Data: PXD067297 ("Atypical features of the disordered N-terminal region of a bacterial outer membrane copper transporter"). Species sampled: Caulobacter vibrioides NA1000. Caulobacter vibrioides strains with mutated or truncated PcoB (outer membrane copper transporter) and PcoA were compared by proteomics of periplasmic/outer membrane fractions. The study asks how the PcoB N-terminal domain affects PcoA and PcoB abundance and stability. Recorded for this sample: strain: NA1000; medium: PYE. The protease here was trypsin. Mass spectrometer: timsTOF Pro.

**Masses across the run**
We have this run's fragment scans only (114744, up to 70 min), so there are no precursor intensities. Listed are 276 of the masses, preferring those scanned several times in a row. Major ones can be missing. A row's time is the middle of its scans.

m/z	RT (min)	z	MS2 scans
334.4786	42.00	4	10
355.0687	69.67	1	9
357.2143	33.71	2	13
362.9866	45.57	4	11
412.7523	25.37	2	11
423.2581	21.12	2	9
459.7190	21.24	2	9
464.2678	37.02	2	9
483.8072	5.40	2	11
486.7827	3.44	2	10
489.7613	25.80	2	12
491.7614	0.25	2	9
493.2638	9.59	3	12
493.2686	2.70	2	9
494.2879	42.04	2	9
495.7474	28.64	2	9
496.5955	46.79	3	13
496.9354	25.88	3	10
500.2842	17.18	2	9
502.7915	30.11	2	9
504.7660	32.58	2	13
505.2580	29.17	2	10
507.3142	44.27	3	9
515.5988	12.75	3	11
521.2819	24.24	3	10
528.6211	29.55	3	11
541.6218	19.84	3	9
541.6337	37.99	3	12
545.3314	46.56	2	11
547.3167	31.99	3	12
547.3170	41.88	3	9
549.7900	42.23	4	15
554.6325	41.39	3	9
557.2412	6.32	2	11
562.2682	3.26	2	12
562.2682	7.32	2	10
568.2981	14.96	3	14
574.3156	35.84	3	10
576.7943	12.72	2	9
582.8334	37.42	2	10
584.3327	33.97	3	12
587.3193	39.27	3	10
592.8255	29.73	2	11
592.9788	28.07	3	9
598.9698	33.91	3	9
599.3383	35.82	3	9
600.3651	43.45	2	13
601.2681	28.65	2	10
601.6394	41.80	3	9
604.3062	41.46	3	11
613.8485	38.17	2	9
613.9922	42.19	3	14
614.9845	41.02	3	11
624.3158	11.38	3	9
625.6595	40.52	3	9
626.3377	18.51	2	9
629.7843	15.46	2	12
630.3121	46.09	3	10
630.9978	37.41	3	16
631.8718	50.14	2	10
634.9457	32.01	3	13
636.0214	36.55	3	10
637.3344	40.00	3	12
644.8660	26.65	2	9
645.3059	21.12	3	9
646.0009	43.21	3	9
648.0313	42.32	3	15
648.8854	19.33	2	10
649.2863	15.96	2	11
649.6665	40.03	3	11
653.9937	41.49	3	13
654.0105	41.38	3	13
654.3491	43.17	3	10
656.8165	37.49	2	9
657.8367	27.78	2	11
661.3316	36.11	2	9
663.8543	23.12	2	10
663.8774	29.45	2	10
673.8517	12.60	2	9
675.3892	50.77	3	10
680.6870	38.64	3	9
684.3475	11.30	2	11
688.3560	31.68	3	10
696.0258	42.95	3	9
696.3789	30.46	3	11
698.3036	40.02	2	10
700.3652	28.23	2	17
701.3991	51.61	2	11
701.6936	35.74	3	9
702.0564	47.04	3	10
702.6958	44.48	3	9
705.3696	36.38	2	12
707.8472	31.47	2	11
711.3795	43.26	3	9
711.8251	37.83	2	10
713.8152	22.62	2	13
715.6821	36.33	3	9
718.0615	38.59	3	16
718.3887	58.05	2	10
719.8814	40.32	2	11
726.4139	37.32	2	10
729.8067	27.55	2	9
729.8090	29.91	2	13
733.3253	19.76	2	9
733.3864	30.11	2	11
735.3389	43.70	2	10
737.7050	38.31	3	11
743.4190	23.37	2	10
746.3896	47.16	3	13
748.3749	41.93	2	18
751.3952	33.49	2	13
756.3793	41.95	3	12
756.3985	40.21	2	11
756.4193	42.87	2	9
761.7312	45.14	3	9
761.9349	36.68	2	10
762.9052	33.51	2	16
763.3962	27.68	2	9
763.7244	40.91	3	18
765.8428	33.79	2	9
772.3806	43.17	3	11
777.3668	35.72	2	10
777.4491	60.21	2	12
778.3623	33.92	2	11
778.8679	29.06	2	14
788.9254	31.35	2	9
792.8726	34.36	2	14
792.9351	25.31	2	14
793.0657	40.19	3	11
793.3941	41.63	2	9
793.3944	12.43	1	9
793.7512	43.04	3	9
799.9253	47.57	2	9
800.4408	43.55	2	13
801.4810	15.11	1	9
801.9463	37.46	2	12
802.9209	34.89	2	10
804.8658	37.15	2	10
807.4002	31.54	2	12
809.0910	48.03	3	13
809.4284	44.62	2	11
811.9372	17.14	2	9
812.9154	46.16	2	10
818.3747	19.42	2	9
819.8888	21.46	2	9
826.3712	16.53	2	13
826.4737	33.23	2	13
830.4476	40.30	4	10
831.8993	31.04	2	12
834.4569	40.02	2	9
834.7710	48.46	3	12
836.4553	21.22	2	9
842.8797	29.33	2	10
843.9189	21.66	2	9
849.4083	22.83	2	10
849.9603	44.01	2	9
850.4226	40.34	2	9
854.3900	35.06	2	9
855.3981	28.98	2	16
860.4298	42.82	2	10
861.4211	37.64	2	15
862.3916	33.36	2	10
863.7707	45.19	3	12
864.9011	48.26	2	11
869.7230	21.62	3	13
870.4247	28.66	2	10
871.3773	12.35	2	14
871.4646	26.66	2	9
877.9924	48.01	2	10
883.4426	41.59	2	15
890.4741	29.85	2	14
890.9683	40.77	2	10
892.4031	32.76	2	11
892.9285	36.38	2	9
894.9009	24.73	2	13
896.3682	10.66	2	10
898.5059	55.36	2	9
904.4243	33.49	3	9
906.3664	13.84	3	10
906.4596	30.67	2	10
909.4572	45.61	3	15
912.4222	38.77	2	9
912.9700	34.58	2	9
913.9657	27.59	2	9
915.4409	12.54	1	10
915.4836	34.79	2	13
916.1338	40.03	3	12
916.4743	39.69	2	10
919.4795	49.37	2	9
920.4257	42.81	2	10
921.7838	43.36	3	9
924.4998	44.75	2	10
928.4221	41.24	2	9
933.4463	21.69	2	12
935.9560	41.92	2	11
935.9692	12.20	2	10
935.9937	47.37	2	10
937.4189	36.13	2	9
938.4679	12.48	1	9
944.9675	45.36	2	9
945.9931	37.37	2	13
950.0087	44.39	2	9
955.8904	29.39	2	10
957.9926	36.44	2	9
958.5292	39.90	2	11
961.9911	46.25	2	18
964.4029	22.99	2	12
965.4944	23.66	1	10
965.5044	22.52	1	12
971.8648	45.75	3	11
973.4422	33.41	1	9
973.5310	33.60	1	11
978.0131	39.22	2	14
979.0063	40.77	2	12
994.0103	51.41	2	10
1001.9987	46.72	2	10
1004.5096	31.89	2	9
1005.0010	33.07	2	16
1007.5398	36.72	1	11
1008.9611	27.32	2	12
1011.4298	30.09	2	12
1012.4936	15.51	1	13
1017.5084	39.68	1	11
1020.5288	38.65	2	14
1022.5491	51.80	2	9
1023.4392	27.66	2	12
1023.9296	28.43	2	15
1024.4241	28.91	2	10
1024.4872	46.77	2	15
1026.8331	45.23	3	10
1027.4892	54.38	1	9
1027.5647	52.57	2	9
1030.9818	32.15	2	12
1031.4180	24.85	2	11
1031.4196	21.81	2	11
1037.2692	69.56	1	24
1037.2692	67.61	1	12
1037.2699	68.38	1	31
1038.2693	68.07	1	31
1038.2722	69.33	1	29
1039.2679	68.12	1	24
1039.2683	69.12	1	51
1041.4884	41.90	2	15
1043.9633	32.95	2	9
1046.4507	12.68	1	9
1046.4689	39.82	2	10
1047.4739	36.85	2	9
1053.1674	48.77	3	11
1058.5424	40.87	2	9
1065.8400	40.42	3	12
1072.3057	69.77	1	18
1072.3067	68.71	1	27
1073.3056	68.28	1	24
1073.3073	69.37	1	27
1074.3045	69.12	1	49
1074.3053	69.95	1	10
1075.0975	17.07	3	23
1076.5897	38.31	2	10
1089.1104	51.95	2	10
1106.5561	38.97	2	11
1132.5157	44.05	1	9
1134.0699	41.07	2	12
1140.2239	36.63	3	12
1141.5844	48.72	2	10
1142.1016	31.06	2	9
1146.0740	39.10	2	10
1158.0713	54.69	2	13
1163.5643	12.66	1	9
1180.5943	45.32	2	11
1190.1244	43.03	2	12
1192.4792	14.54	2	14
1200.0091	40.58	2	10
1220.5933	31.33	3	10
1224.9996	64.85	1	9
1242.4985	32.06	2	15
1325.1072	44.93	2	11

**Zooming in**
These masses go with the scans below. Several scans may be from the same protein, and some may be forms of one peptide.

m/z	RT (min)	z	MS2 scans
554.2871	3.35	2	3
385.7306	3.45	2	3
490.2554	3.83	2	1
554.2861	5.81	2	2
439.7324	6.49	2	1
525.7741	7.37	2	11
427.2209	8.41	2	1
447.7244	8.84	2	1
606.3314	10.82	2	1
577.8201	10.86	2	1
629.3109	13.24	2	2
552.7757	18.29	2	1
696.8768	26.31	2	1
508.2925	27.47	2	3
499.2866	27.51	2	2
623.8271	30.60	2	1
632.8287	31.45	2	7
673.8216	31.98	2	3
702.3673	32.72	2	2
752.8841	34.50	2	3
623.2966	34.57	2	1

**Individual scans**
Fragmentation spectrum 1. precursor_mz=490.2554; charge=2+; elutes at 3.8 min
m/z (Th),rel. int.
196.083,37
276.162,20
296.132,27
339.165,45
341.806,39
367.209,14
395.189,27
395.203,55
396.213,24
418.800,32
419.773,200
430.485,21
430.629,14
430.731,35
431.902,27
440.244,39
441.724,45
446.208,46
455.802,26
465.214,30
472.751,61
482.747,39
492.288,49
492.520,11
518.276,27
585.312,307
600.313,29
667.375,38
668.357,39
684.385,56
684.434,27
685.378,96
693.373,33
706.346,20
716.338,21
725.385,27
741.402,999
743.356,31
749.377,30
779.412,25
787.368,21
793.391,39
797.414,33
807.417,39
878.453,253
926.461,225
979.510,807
Candidate: THGVSVSHR [0.90]
Ions assigned: 741.402 -> y7, 979.510 -> precursor, 585.312 -> y5, 878.453 -> y8, 684.385 -> y6, 395.203 -> b4, 430.731 -> y8-H2O^2+, 296.132 -> b3, 367.209 -> a4

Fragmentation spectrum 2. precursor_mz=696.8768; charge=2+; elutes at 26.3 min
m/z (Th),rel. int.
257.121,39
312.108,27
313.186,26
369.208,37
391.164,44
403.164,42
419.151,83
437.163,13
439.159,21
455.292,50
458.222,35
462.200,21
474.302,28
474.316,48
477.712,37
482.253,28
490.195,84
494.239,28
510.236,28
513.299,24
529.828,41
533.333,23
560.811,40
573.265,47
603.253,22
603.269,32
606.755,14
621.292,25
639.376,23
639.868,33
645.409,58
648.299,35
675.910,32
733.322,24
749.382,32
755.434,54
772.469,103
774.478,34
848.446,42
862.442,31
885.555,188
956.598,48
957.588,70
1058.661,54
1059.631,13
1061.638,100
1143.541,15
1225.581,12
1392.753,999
Candidate: DGYTALQLGAGAKK [0.90]
Ions assigned: 1392.753 -> precursor, 885.555 -> y9, 772.469 -> y8, 490.195 -> b5-H2O, 419.151 -> b4-H2O, 755.434 -> y8-NH3, 956.598 -> y10, 603.269 -> b6-H2O, 862.442 -> b8, 474.302 -> y5, 313.186 -> internal ALQ, 621.292 -> b6, 639.376 -> y13^2+, 437.163 -> b4

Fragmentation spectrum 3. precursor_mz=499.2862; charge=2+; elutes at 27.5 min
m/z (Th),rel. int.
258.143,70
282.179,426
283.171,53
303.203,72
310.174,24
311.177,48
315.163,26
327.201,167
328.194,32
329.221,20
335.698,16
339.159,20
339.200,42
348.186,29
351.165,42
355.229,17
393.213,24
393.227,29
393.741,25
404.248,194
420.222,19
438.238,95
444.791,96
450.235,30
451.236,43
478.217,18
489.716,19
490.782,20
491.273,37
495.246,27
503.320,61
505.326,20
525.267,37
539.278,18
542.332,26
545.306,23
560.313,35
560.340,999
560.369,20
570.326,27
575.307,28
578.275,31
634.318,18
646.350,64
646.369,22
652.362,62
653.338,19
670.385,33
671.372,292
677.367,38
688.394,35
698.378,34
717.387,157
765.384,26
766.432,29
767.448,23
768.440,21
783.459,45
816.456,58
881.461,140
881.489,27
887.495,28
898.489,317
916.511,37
Candidate: VD(-18.01)IQGVTVGK [0.75]
Ions assigned: 560.340 -> y6, 282.179 -> a3, 898.489 -> y9, 671.372 -> y7-NH3, 404.248 -> y4, 881.461 -> y9-NH3, 438.238 -> b4, 303.203 -> y3, 258.143 -> internal GVT, 503.320 -> y5, 783.459 -> y8-H2O, 677.367 -> b7-H2O, 688.394 -> y7, 670.385 -> y7-H2O, 542.332 -> y6-H2O, 310.174 -> b3, 490.782 -> precursor-NH3^2+, 420.222 -> b4-H2O, 335.698 -> y7-H2O^2+

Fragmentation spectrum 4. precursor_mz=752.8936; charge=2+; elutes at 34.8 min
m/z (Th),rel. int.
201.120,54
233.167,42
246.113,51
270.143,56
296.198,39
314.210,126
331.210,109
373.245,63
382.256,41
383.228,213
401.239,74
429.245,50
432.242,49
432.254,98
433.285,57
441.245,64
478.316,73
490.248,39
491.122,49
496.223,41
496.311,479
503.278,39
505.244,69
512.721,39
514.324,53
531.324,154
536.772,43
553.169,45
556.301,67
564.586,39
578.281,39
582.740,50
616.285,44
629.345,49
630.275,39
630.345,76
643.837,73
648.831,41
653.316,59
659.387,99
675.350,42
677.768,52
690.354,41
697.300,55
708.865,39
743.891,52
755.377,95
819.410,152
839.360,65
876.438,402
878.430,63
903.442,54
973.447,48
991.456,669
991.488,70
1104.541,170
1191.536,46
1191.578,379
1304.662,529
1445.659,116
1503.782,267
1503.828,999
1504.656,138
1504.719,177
Candidate: TVLSLDGC(+57.02)QVTGVR [0.99]
Ions assigned: 991.456 -> y9, 1304.662 -> y12, 496.311 -> b5-H2O, 876.438 -> y8, 1191.578 -> y11, 383.228 -> b4-H2O, 1104.541 -> y10, 531.324 -> y5, 819.410 -> y7, 314.210 -> b3, 331.210 -> y3, 659.387 -> y6, 432.254 -> y4, 401.239 -> b4, 643.837 -> y12-H2O^2+, 373.245 -> a4, 201.120 -> b2, 514.324 -> b5, 743.891 -> precursor-H2O^2+, 629.345 -> b6, 973.447 -> y9-H2O, 296.198 -> b3-H2O

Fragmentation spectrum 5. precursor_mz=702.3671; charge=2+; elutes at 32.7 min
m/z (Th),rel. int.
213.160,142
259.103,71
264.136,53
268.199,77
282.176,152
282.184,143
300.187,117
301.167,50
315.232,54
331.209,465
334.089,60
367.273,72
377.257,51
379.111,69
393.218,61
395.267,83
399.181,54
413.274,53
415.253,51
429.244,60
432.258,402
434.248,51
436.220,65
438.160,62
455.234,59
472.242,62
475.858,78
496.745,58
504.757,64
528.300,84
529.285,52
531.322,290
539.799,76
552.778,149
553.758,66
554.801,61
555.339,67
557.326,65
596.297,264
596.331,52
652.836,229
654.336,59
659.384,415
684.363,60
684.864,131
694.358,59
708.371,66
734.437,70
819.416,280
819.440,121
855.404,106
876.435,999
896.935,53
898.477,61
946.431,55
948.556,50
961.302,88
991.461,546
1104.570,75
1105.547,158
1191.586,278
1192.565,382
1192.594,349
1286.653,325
Against scan 4, this peptide measures about 101.05 Da lighter. Shared peaks include that scan's y3, y4, y5, y6, y7, y8, y9 and y11. Shifted by that mass: scan 4's b3 to 213.160 (b2 here), b5 to 413.274 (b4 here), b6 to 528.300 (b5 here).
Candidate: VLSLDGC(+57.02)QVTGVR [0.99]
Ions assigned: 876.435 -> y8, 991.461 -> y9, 331.209 -> y3, 659.384 -> y6, 432.258 -> y4, 1192.594 -> y11 iso1, 1286.653 -> y12-H2O, 531.322 -> y5, 819.416 -> y7, 1191.586 -> y11, 596.297 -> y11^2+, 652.836 -> y12^2+, 552.778 -> y10^2+, 282.184 -> b3-H2O, 213.160 -> b2, 855.404 -> b8-H2O, 528.300 -> b5, 395.267 -> b4-H2O, 413.274 -> b4

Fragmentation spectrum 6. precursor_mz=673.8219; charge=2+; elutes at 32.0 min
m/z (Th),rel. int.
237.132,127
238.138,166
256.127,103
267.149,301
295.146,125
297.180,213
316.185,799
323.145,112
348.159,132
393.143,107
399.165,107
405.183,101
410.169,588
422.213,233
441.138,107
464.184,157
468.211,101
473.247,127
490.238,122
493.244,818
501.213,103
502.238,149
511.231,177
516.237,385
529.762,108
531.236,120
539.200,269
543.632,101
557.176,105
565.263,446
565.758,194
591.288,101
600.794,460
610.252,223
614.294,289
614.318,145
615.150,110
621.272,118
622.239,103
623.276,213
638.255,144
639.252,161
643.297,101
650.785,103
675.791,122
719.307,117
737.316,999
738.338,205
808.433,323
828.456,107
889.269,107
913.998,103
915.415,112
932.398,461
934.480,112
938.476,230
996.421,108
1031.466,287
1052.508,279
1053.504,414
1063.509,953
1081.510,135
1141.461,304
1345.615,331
Candidate: FFDEAGQHVPVT [0.99]
Ions assigned: 316.185 -> y3, 410.169 -> b3, 932.398 -> b8, 516.237 -> b9^2+, 808.433 -> y8, 267.149 -> a2, 614.294 -> b11^2+, 1031.466 -> b9, 1052.508 -> y10, 422.213 -> internal GQHV, 610.252 -> b5, 295.146 -> b2, 323.145 -> internal GQH, 591.288 -> y11-H2O^2+

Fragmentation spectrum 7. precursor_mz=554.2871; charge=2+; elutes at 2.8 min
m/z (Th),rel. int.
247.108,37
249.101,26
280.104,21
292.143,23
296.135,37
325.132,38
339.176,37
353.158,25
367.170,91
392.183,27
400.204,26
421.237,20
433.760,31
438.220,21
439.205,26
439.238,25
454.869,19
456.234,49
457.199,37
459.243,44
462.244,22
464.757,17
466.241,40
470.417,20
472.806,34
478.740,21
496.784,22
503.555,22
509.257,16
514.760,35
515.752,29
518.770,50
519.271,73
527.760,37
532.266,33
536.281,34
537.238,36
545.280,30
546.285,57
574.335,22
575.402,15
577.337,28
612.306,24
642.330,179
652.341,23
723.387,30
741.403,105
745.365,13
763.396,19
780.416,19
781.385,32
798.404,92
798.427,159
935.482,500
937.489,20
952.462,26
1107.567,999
Candidate: ATHGVSVSH(+57.02)R [0.70]
Ions assigned: 1107.567 -> precursor, 935.482 -> y8, 642.330 -> y5, 798.427 -> y7, 741.403 -> y6, 367.170 -> b4, 518.770 -> y9^2+, 456.234 -> y3, 459.243 -> y8-H2O^2+, 466.241 -> b5, 296.135 -> internal THG, 339.176 -> a4, 781.385 -> y7-NH3, 545.280 -> precursor-H2O^2+, 723.387 -> y6-H2O, 439.205 -> y3-NH3, 292.143 -> b3-H2O, 652.341 -> b7, 438.220 -> y3-H2O, 780.416 -> y7-H2O

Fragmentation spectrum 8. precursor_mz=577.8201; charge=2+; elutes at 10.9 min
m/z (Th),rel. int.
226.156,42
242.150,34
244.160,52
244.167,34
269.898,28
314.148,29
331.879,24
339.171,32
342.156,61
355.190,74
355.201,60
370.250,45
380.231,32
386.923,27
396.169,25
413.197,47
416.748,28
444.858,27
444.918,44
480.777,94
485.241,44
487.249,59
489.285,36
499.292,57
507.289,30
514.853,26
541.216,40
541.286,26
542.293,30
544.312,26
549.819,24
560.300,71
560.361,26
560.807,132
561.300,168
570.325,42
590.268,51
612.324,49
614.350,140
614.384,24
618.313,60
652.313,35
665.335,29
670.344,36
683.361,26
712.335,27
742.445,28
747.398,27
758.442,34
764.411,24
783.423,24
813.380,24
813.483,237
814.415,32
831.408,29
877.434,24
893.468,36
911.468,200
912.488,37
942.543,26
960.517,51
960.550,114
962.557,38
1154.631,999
Candidate: GHFAKAAVEPK [0.99]
Ions assigned: 1154.631 -> precursor, 813.483 -> y8, 911.468 -> b9, 614.350 -> y6, 960.550 -> y9, 480.777 -> y9^2+, 342.156 -> b3, 355.201 -> y3-H2O, 612.324 -> b6, 413.197 -> b4, 226.156 -> y2-H2O, 893.468 -> b9-H2O, 242.150 -> internal AAV, 244.167 -> y2, 742.445 -> y7, 541.286 -> b5, 683.361 -> b7, 942.543 -> y9-H2O

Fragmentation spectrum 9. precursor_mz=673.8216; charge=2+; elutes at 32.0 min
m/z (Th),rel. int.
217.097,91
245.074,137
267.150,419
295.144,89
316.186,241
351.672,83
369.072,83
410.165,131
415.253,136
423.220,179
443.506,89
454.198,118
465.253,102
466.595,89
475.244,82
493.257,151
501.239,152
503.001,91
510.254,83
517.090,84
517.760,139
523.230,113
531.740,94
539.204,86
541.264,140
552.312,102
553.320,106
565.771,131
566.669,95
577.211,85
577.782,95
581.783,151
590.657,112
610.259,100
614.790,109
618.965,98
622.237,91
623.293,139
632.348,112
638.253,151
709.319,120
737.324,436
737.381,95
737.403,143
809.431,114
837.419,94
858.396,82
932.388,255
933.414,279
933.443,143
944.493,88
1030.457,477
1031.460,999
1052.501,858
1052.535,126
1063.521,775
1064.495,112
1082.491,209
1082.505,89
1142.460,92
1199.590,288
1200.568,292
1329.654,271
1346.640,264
The same precursor as scan 6 and at about the same time. The peaks in common include that scan's b2, b3, b5, b8, b9, y3 and y10.
Candidate: FFDEAGQHVPVT [0.99]
Ions assigned: 1031.460 -> b9, 1052.501 -> y10, 267.150 -> a2, 1199.590 -> y11, 1346.640 -> precursor, 932.388 -> b8, 316.186 -> y3, 737.403 -> y7, 415.253 -> y4, 410.165 -> b3, 552.312 -> y5, 610.259 -> b5, 295.144 -> b2, 539.204 -> b4

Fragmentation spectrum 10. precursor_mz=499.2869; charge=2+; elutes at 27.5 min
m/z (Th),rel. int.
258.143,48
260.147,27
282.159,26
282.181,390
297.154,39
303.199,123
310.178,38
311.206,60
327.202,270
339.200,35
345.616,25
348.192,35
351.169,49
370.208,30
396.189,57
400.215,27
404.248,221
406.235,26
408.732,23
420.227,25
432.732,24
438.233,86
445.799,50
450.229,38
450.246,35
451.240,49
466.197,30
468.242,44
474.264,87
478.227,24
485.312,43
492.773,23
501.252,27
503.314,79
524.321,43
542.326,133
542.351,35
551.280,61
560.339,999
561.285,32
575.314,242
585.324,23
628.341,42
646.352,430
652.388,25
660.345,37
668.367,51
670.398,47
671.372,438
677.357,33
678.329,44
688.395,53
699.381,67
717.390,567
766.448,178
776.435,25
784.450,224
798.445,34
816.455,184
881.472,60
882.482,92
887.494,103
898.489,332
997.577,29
Candidate: VD(-18.01)IQGVTVGK [0.90]
Ions assigned: 560.339 -> y6, 671.372 -> y7-NH3, 282.181 -> a3, 898.489 -> y9, 784.450 -> y8-NH3, 404.248 -> y4, 542.326 -> y6-H2O, 303.199 -> y3, 438.233 -> b4, 503.314 -> y5, 881.472 -> y9-NH3, 688.395 -> y7, 258.143 -> internal GVT, 670.398 -> y7-H2O, 678.329 -> b7-NH3, 485.312 -> y5-H2O, 310.178 -> b3, 677.357 -> b7-H2O, 776.435 -> b8-H2O, 420.227 -> b4-H2O, 478.227 -> b5-NH3

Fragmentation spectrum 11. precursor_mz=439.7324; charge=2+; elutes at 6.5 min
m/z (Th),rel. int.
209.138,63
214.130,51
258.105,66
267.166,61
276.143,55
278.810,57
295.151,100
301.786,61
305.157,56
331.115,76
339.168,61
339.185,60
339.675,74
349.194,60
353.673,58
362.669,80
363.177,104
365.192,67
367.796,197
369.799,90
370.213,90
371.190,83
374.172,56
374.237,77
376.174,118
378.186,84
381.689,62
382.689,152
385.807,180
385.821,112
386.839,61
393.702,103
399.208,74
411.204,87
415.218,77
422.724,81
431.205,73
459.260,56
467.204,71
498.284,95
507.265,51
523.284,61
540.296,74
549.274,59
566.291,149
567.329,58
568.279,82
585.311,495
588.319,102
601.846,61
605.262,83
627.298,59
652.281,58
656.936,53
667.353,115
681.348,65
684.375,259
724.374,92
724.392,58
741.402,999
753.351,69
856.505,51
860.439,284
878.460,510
Against scan 1, the neutral mass is about 101.05 Da lighter. The peaks in common include that scan's y5, y6 and y7.
Candidate: HGVSVSHR [0.99]
Ions assigned: 741.402 -> y7, 878.460 -> precursor, 585.311 -> y5, 684.375 -> y6, 667.353 -> y6-NH3, 363.177 -> b4-H2O, 295.151 -> y2-NH3, 498.284 -> y4, 724.374 -> y7-NH3, 568.279 -> y5-NH3, 399.208 -> y3, 549.274 -> b6-H2O, 276.143 -> b3-H2O

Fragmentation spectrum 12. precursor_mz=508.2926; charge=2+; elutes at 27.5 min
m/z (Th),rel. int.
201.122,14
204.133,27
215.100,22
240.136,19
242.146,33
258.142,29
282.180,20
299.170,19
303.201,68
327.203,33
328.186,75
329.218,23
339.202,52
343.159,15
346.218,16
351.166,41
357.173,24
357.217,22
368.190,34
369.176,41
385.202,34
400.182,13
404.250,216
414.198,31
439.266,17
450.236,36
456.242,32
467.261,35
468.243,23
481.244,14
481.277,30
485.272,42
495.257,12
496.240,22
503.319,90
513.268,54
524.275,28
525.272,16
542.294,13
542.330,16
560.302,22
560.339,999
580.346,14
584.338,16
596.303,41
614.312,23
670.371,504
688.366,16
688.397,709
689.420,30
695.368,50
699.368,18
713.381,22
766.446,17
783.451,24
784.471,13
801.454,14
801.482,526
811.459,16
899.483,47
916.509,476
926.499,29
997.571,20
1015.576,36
Against scan 10, the neutral mass is about 18.01 Da heavier. Recurring here: scan 10's y3, y4, y5, y6 and y7. Shifted by that mass: scan 10's b3 to 328.186, b4 to 456.242, y9 to 916.509.
Candidate: VDIQGVTVGK [0.99]
Ions assigned: 560.339 -> y6, 688.397 -> y7, 801.482 -> y8, 916.509 -> y9, 404.250 -> y4, 503.319 -> y5, 328.186 -> b3, 303.201 -> y3, 513.268 -> b5, 695.368 -> b7-H2O, 899.483 -> y9-NH3, 485.272 -> a5, 1015.576 -> precursor, 456.242 -> b4, 414.198 -> internal DIQG, 258.142 -> internal GVT, 204.133 -> y2, 357.173 -> internal DIQ, 713.381 -> b7, 496.240 -> b5-NH3, 215.100 -> b2, 240.136 -> internal GVT-H2O, 299.170 -> internal IQG, 542.330 -> y6-H2O, 201.122 -> internal VT, 495.257 -> b5-H2O

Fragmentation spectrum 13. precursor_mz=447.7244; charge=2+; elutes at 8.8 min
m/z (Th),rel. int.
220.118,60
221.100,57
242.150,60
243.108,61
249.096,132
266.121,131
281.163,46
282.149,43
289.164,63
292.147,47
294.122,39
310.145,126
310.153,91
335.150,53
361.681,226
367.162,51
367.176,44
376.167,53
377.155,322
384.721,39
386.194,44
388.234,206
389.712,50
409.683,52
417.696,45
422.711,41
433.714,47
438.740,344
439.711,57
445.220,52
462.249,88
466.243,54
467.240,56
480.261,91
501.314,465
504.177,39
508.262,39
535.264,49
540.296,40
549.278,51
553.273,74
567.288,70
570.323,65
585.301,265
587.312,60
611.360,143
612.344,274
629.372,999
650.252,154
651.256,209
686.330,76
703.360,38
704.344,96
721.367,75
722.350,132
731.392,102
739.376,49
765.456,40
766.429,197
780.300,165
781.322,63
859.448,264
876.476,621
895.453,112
Candidate: ATHGVSVSH [0.99]
Ions assigned: 585.301 -> y6, 361.681 -> y7^2+, 722.350 -> y7, 704.344 -> y7-H2O, 310.153 -> b3, 721.367 -> b8-H2O, 553.273 -> b6, 567.288 -> y6-H2O, 243.108 -> y2, 466.243 -> b5, 535.264 -> b6-H2O, 739.376 -> b8, 367.176 -> b4

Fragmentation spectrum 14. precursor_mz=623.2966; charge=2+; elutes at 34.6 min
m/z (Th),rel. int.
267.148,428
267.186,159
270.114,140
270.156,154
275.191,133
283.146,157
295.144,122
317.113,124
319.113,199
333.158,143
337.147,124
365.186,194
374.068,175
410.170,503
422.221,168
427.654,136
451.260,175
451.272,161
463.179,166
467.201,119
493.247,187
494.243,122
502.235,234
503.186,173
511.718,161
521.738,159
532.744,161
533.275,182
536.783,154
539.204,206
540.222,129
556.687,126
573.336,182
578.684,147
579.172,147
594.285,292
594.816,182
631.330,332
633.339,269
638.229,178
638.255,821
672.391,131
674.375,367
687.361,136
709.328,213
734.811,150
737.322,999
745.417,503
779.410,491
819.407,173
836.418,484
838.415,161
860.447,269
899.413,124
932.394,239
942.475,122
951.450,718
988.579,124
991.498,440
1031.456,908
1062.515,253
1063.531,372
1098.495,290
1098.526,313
Relative to scan 9, this peptide measures about 101.05 Da lighter. Shared peaks include scan 9's b2, b3, b4, b8 and b9. Shifted by that mass: scan 9's y5 to 451.260 (y4 here), y10 to 951.450 (y9 here), y11 to 1098.526 (y10 here).
Candidate: FFDEAGQHVPV [0.99]
Ions assigned: 1031.456 -> b9, 951.450 -> y9, 410.170 -> b3, 836.418 -> y8, 267.148 -> a2, 1098.526 -> y10, 932.394 -> b8, 539.204 -> b4, 451.260 -> y4, 819.407 -> y8-NH3, 463.179 -> internal FDEA, 295.144 -> b2

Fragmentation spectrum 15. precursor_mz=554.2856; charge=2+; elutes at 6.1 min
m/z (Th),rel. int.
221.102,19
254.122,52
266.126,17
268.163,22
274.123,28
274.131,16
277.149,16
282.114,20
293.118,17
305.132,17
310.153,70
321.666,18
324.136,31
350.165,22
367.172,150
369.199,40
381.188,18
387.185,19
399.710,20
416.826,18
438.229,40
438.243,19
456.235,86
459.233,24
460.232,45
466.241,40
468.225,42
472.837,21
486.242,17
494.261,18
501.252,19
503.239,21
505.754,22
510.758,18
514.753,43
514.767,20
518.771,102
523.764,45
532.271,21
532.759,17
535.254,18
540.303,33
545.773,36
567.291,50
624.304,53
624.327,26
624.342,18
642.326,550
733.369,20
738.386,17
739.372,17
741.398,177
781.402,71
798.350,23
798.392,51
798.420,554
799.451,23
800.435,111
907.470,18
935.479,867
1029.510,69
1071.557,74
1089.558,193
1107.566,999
Against scan 13, this peptide measures about 213.12 Da heavier. Shared peaks include scan 13's b3, b4, b5 and b8. Shifted by that mass: scan 13's y2 to 456.235 (y3 here), y6 to 798.420 (y7 here), y7 to 935.479 (y8 here).
Candidate: ATHGVSVSH(+57.02)R [0.75]
Ions assigned: 1107.566 -> precursor, 935.479 -> y8, 798.420 -> y7, 642.326 -> y5, 741.398 -> y6, 367.172 -> b4, 518.771 -> y9^2+, 456.235 -> y3, 781.402 -> y7-NH3, 310.153 -> b3, 438.229 -> y3-H2O, 466.241 -> b5, 369.199 -> y2, 545.773 -> precursor-NH3^2+, 624.327 -> y5-H2O, 459.233 -> y8-H2O^2+, 399.710 -> y7^2+, 438.243 -> a5, 381.188 -> internal VSH(+57.02), 535.254 -> b6-H2O, 321.666 -> y5^2+, 739.372 -> b8

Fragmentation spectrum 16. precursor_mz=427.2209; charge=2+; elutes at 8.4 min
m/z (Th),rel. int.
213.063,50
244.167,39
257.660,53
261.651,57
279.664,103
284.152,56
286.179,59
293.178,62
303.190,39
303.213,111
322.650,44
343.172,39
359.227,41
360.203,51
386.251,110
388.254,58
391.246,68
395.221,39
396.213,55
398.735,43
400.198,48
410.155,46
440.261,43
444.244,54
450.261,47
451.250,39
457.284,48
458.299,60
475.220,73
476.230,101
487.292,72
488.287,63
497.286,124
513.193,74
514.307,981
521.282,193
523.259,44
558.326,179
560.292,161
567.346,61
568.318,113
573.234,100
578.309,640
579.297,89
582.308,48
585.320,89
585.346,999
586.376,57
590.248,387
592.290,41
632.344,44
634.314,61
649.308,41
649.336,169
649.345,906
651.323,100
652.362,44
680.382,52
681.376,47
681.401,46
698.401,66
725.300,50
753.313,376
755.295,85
Candidate: GFAGAM(+15.99)KR [0.98]
Ions assigned: 585.346 -> y6-CH4SO, 514.307 -> y5-CH4SO, 649.345 -> y6, 578.309 -> y5, 521.282 -> y4, 303.213 -> y2, 386.251 -> y3-CH4SO, 395.221 -> precursor-CH4SO^2+

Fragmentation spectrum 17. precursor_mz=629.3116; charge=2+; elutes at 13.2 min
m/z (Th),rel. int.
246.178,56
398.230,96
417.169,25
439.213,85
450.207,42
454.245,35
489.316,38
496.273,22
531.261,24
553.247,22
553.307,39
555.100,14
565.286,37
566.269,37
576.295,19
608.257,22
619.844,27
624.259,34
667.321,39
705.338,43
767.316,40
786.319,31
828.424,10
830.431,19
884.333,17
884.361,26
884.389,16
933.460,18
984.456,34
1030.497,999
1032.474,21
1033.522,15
Candidate: GAVPGH(+57.02)EGSYVK [0.70]
Ions assigned: 1030.497 -> y9, 246.178 -> y2, 705.338 -> b7, 553.307 -> y5, 565.286 -> y10^2+, 496.273 -> y4, 576.295 -> b6, 933.460 -> y8

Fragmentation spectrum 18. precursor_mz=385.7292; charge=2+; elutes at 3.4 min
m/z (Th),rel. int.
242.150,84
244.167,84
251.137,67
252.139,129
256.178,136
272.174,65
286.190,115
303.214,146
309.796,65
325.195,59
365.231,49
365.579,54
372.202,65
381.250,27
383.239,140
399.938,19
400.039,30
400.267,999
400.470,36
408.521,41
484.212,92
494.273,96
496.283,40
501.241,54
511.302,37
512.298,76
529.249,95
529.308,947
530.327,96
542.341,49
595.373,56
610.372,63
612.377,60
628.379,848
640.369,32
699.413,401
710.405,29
Candidate: AAVEPKR [0.99]
Ions assigned: 400.267 -> y3, 529.308 -> y4, 628.379 -> y5, 699.413 -> y6, 303.214 -> y2, 383.239 -> y3-NH3, 286.190 -> y2-NH3, 242.150 -> b3, 610.372 -> y5-H2O, 511.302 -> y4-H2O

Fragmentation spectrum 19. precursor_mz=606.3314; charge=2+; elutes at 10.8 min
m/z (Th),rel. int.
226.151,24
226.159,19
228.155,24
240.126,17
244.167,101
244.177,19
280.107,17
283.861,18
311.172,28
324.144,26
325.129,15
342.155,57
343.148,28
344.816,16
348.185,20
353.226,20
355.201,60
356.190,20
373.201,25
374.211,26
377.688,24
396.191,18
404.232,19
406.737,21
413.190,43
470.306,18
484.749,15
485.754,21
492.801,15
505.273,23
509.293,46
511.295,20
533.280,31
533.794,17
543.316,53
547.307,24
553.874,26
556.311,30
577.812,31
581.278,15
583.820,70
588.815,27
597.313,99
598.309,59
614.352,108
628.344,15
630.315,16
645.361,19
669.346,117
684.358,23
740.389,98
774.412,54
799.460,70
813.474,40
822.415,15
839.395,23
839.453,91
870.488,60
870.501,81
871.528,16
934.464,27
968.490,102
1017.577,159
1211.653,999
Compared with scan 8, the neutral mass is about 57.02 Da heavier. Recurring here: that scan's b3, b4, y2 and y6. Shifted by that mass: that scan's b5 to 598.309, b6 to 669.346, b7 to 740.389, b9 to 968.490, y7 to 799.460.
Candidate: GHFAK(+57.02)AAVEPK [0.90]
Ions assigned: 1211.653 -> precursor, 1017.577 -> y9, 669.346 -> b6, 614.352 -> y6, 968.490 -> b9, 244.167 -> y2, 597.313 -> y6-NH3, 740.389 -> b7, 839.453 -> b8, 870.501 -> y8, 799.460 -> y7, 355.201 -> y3-H2O, 598.309 -> b5, 342.155 -> b3, 543.316 -> y5, 509.293 -> y9^2+, 413.190 -> b4, 533.280 -> b10^2+, 577.812 -> y10^2+, 324.144 -> b3-H2O, 373.201 -> y3, 404.232 -> internal FAK(+57.02), 581.278 -> b5-NH3, 484.749 -> b9^2+, 822.415 -> b8-NH3

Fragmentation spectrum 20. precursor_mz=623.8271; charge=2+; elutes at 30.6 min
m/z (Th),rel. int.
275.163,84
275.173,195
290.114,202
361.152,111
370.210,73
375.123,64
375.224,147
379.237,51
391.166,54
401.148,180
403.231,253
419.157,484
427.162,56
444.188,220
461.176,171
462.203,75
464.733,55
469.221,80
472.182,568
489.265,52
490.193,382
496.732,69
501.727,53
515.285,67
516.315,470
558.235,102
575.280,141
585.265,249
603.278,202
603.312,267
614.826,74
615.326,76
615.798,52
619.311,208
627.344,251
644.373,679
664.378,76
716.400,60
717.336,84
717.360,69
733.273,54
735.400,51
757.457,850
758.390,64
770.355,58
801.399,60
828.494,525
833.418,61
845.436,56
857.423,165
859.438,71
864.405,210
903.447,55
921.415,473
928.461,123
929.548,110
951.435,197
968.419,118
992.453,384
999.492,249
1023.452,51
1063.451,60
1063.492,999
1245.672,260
Candidate: D(-18.01)GYTALQLGAGAK [0.80]; or DGYT(-18.01)ALQLGAGAK [0.10]
Positional isomers that this scan does not fully resolve.
Ions assigned (first sequence): 757.457 -> y8, 644.373 -> y7, 472.182 -> b5-H2O, 828.494 -> y9, 419.157 -> b4, 516.315 -> y6, 490.193 -> b5, 403.231 -> y5, 627.344 -> y7-NH3, 585.265 -> b6-H2O, 290.114 -> a3, 603.278 -> b6, 275.173 -> y3, 401.148 -> b4-H2O, 575.280 -> a6, 929.548 -> y10, 615.326 -> precursor-H2O^2+ iso1, 614.826 -> precursor-H2O^2+, 370.210 -> internal QLGA, 379.237 -> y8^2+

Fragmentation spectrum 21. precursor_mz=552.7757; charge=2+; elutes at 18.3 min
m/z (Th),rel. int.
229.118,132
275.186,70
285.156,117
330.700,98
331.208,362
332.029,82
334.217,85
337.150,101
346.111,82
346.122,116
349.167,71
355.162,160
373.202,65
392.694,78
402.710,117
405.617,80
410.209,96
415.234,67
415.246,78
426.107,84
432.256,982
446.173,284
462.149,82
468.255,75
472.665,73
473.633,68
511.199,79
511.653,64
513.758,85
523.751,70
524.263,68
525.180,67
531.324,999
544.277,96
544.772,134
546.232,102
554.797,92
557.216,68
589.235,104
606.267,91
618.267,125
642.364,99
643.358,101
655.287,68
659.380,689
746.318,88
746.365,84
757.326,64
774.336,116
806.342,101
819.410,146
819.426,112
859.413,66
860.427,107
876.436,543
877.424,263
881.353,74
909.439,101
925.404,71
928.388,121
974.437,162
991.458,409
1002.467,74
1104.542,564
Relative to scan 5, the neutral mass is about 299.18 Da lighter. Recurring here: that scan's y3, y4, y5, y6, y7, y8 and y9. Shifted by that mass: that scan's b5 to 229.118 (b2 here).
Candidate: LDGC(+57.02)QVTGVR [0.99]
Ions assigned: 531.324 -> y5, 432.256 -> y4, 659.380 -> y6, 1104.542 -> precursor, 876.436 -> y8, 991.458 -> y9, 331.208 -> y3, 446.173 -> b4, 974.437 -> y9-NH3, 819.410 -> y7, 229.118 -> b2, 774.336 -> b7, 642.364 -> y6-NH3, 410.209 -> y7^2+, 655.287 -> b6-H2O, 415.234 -> y4-NH3, 859.413 -> y8-NH3, 757.326 -> b7-NH3

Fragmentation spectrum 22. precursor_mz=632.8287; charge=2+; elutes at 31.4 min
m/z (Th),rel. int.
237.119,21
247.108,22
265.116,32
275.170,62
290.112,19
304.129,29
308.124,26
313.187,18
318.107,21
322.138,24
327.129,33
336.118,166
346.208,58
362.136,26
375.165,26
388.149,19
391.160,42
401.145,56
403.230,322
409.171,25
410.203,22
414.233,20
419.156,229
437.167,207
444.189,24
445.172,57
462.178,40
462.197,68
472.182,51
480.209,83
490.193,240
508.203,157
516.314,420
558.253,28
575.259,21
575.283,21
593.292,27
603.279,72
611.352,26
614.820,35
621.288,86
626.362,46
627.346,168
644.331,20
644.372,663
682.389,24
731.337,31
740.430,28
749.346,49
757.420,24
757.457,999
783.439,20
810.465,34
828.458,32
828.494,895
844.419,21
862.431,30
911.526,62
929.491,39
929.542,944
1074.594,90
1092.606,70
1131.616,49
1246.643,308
Against scan 2, this peptide measures about 128.10 Da lighter. Recurring here: that scan's b4, b6 and b8. Moved by the same mass: scan 2's y5 to 346.208 (y4 here), y8 to 644.372 (y7 here), y9 to 757.457 (y8 here), y10 to 828.494 (y9 here).
Candidate: DGYTALQLGAGAK [0.99]
Ions assigned: 757.457 -> y8, 929.542 -> y10, 828.494 -> y9, 644.372 -> y7, 516.314 -> y6, 403.230 -> y5, 490.193 -> b5-H2O, 419.156 -> b4-H2O, 437.167 -> b4, 627.346 -> y7-NH3, 336.118 -> b3, 508.203 -> b5, 1074.594 -> y11-H2O, 621.288 -> b6, 480.209 -> a5, 603.279 -> b6-H2O, 1092.606 -> y11, 275.170 -> y3, 911.526 -> y10-H2O, 346.208 -> y4, 1131.616 -> y12-H2O, 749.346 -> b7, 265.116 -> internal YT, 731.337 -> b7-H2O, 862.431 -> b8, 304.129 -> internal GYT-H2O, 740.430 -> y8-NH3, 593.292 -> a6, 308.124 -> a3, 409.171 -> a4, 322.138 -> internal GYT, 247.108 -> internal YT-H2O, 318.107 -> b3-H2O, 844.419 -> b8-H2O, 414.233 -> internal TALQ, 313.187 -> internal ALQ

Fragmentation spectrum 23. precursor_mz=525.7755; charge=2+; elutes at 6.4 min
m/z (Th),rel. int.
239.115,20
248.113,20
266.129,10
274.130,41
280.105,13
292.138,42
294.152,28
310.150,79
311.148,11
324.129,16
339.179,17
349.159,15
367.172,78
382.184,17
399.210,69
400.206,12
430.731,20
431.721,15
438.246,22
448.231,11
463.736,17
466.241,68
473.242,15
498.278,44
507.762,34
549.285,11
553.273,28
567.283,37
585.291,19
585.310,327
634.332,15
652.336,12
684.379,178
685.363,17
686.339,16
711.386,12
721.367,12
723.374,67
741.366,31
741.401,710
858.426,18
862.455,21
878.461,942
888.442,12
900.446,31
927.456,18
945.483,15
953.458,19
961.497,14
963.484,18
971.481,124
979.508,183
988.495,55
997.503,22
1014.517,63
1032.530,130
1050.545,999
Relative to scan 1, this peptide measures about 71.04 Da heavier. Recurring here: that scan's y5, y6, y7 and y8. Shifted by that mass: scan 1's b3 to 367.172 (b4 here), b4 to 466.241 (b5 here).
Candidate: ATHGVSVSHR [0.99]
Ions assigned: 1050.545 -> precursor, 878.461 -> y8, 741.401 -> y7, 585.310 -> y5, 979.508 -> y9, 684.379 -> y6, 310.150 -> b3, 367.172 -> b4, 399.210 -> y3, 466.241 -> b5, 498.278 -> y4, 292.138 -> b3-H2O, 553.273 -> b6, 438.246 -> a5, 239.115 -> internal TH, 430.731 -> y8-H2O^2+, 858.426 -> b9-H2O, 339.179 -> a4, 382.184 -> y3-NH3, 634.332 -> b7-H2O, 349.159 -> b4-H2O, 961.497 -> y9-H2O, 721.367 -> b8-H2O, 652.336 -> b7, 448.231 -> b5-H2O

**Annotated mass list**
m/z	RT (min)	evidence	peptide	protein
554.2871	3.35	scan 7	ATHGVSVSH(+57.02)R (uncertain)	rplC, if the peptide is right
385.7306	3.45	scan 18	AAVEPKR	rplC
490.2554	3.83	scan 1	THGVSVSHR	rplC
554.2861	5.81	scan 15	ATHGVSVSH(+57.02)R (uncertain)	rplC, if the peptide is right
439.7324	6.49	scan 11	HGVSVSHR	rplC
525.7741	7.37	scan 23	ATHGVSVSHR	rplC
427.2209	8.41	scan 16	GFAGAM(+15.99)KR	rplC
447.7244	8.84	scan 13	ATHGVSVSH	rplC
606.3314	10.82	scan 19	GHFAK(+57.02)AAVEPK	rplC
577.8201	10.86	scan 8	GHFAKAAVEPK	rplC
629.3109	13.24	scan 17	GAVPGH(+57.02)EGSYVK (uncertain)	rplC, if the peptide is right
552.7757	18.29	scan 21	LDGC(+57.02)QVTGVR	rplC
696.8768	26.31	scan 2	DGYTALQLGAGAKK	rplC
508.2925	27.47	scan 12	VDIQGVTVGK	rplC
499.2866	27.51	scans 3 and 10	VD(-18.01)IQGVTVGK	rplC
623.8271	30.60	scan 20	D(-18.01)GYTALQLGAGAK (site uncertain)	rplC
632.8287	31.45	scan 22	DGYTALQLGAGAK	rplC
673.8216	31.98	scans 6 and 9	FFDEAGQHVPVT	rplC
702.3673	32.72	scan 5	VLSLDGC(+57.02)QVTGVR	rplC
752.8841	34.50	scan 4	TVLSLDGC(+57.02)QVTGVR	rplC
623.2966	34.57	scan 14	FFDEAGQHVPV	rplC

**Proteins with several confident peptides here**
- Scans 1, 2, 4, 5, 6, 8, 9, 10, 11, 12, 13, 14, 16, 18, 19, 20, 21, 22 and 23: 15 peptides of Large ribosomal subunit protein uL3 (rplC, Q9A8V3). These scans cover residues 20-44, 49-62, 72-83, 113-130 and 138-147 of its 255 residues. Scans 3, 7, 15 and 17 may belong here too.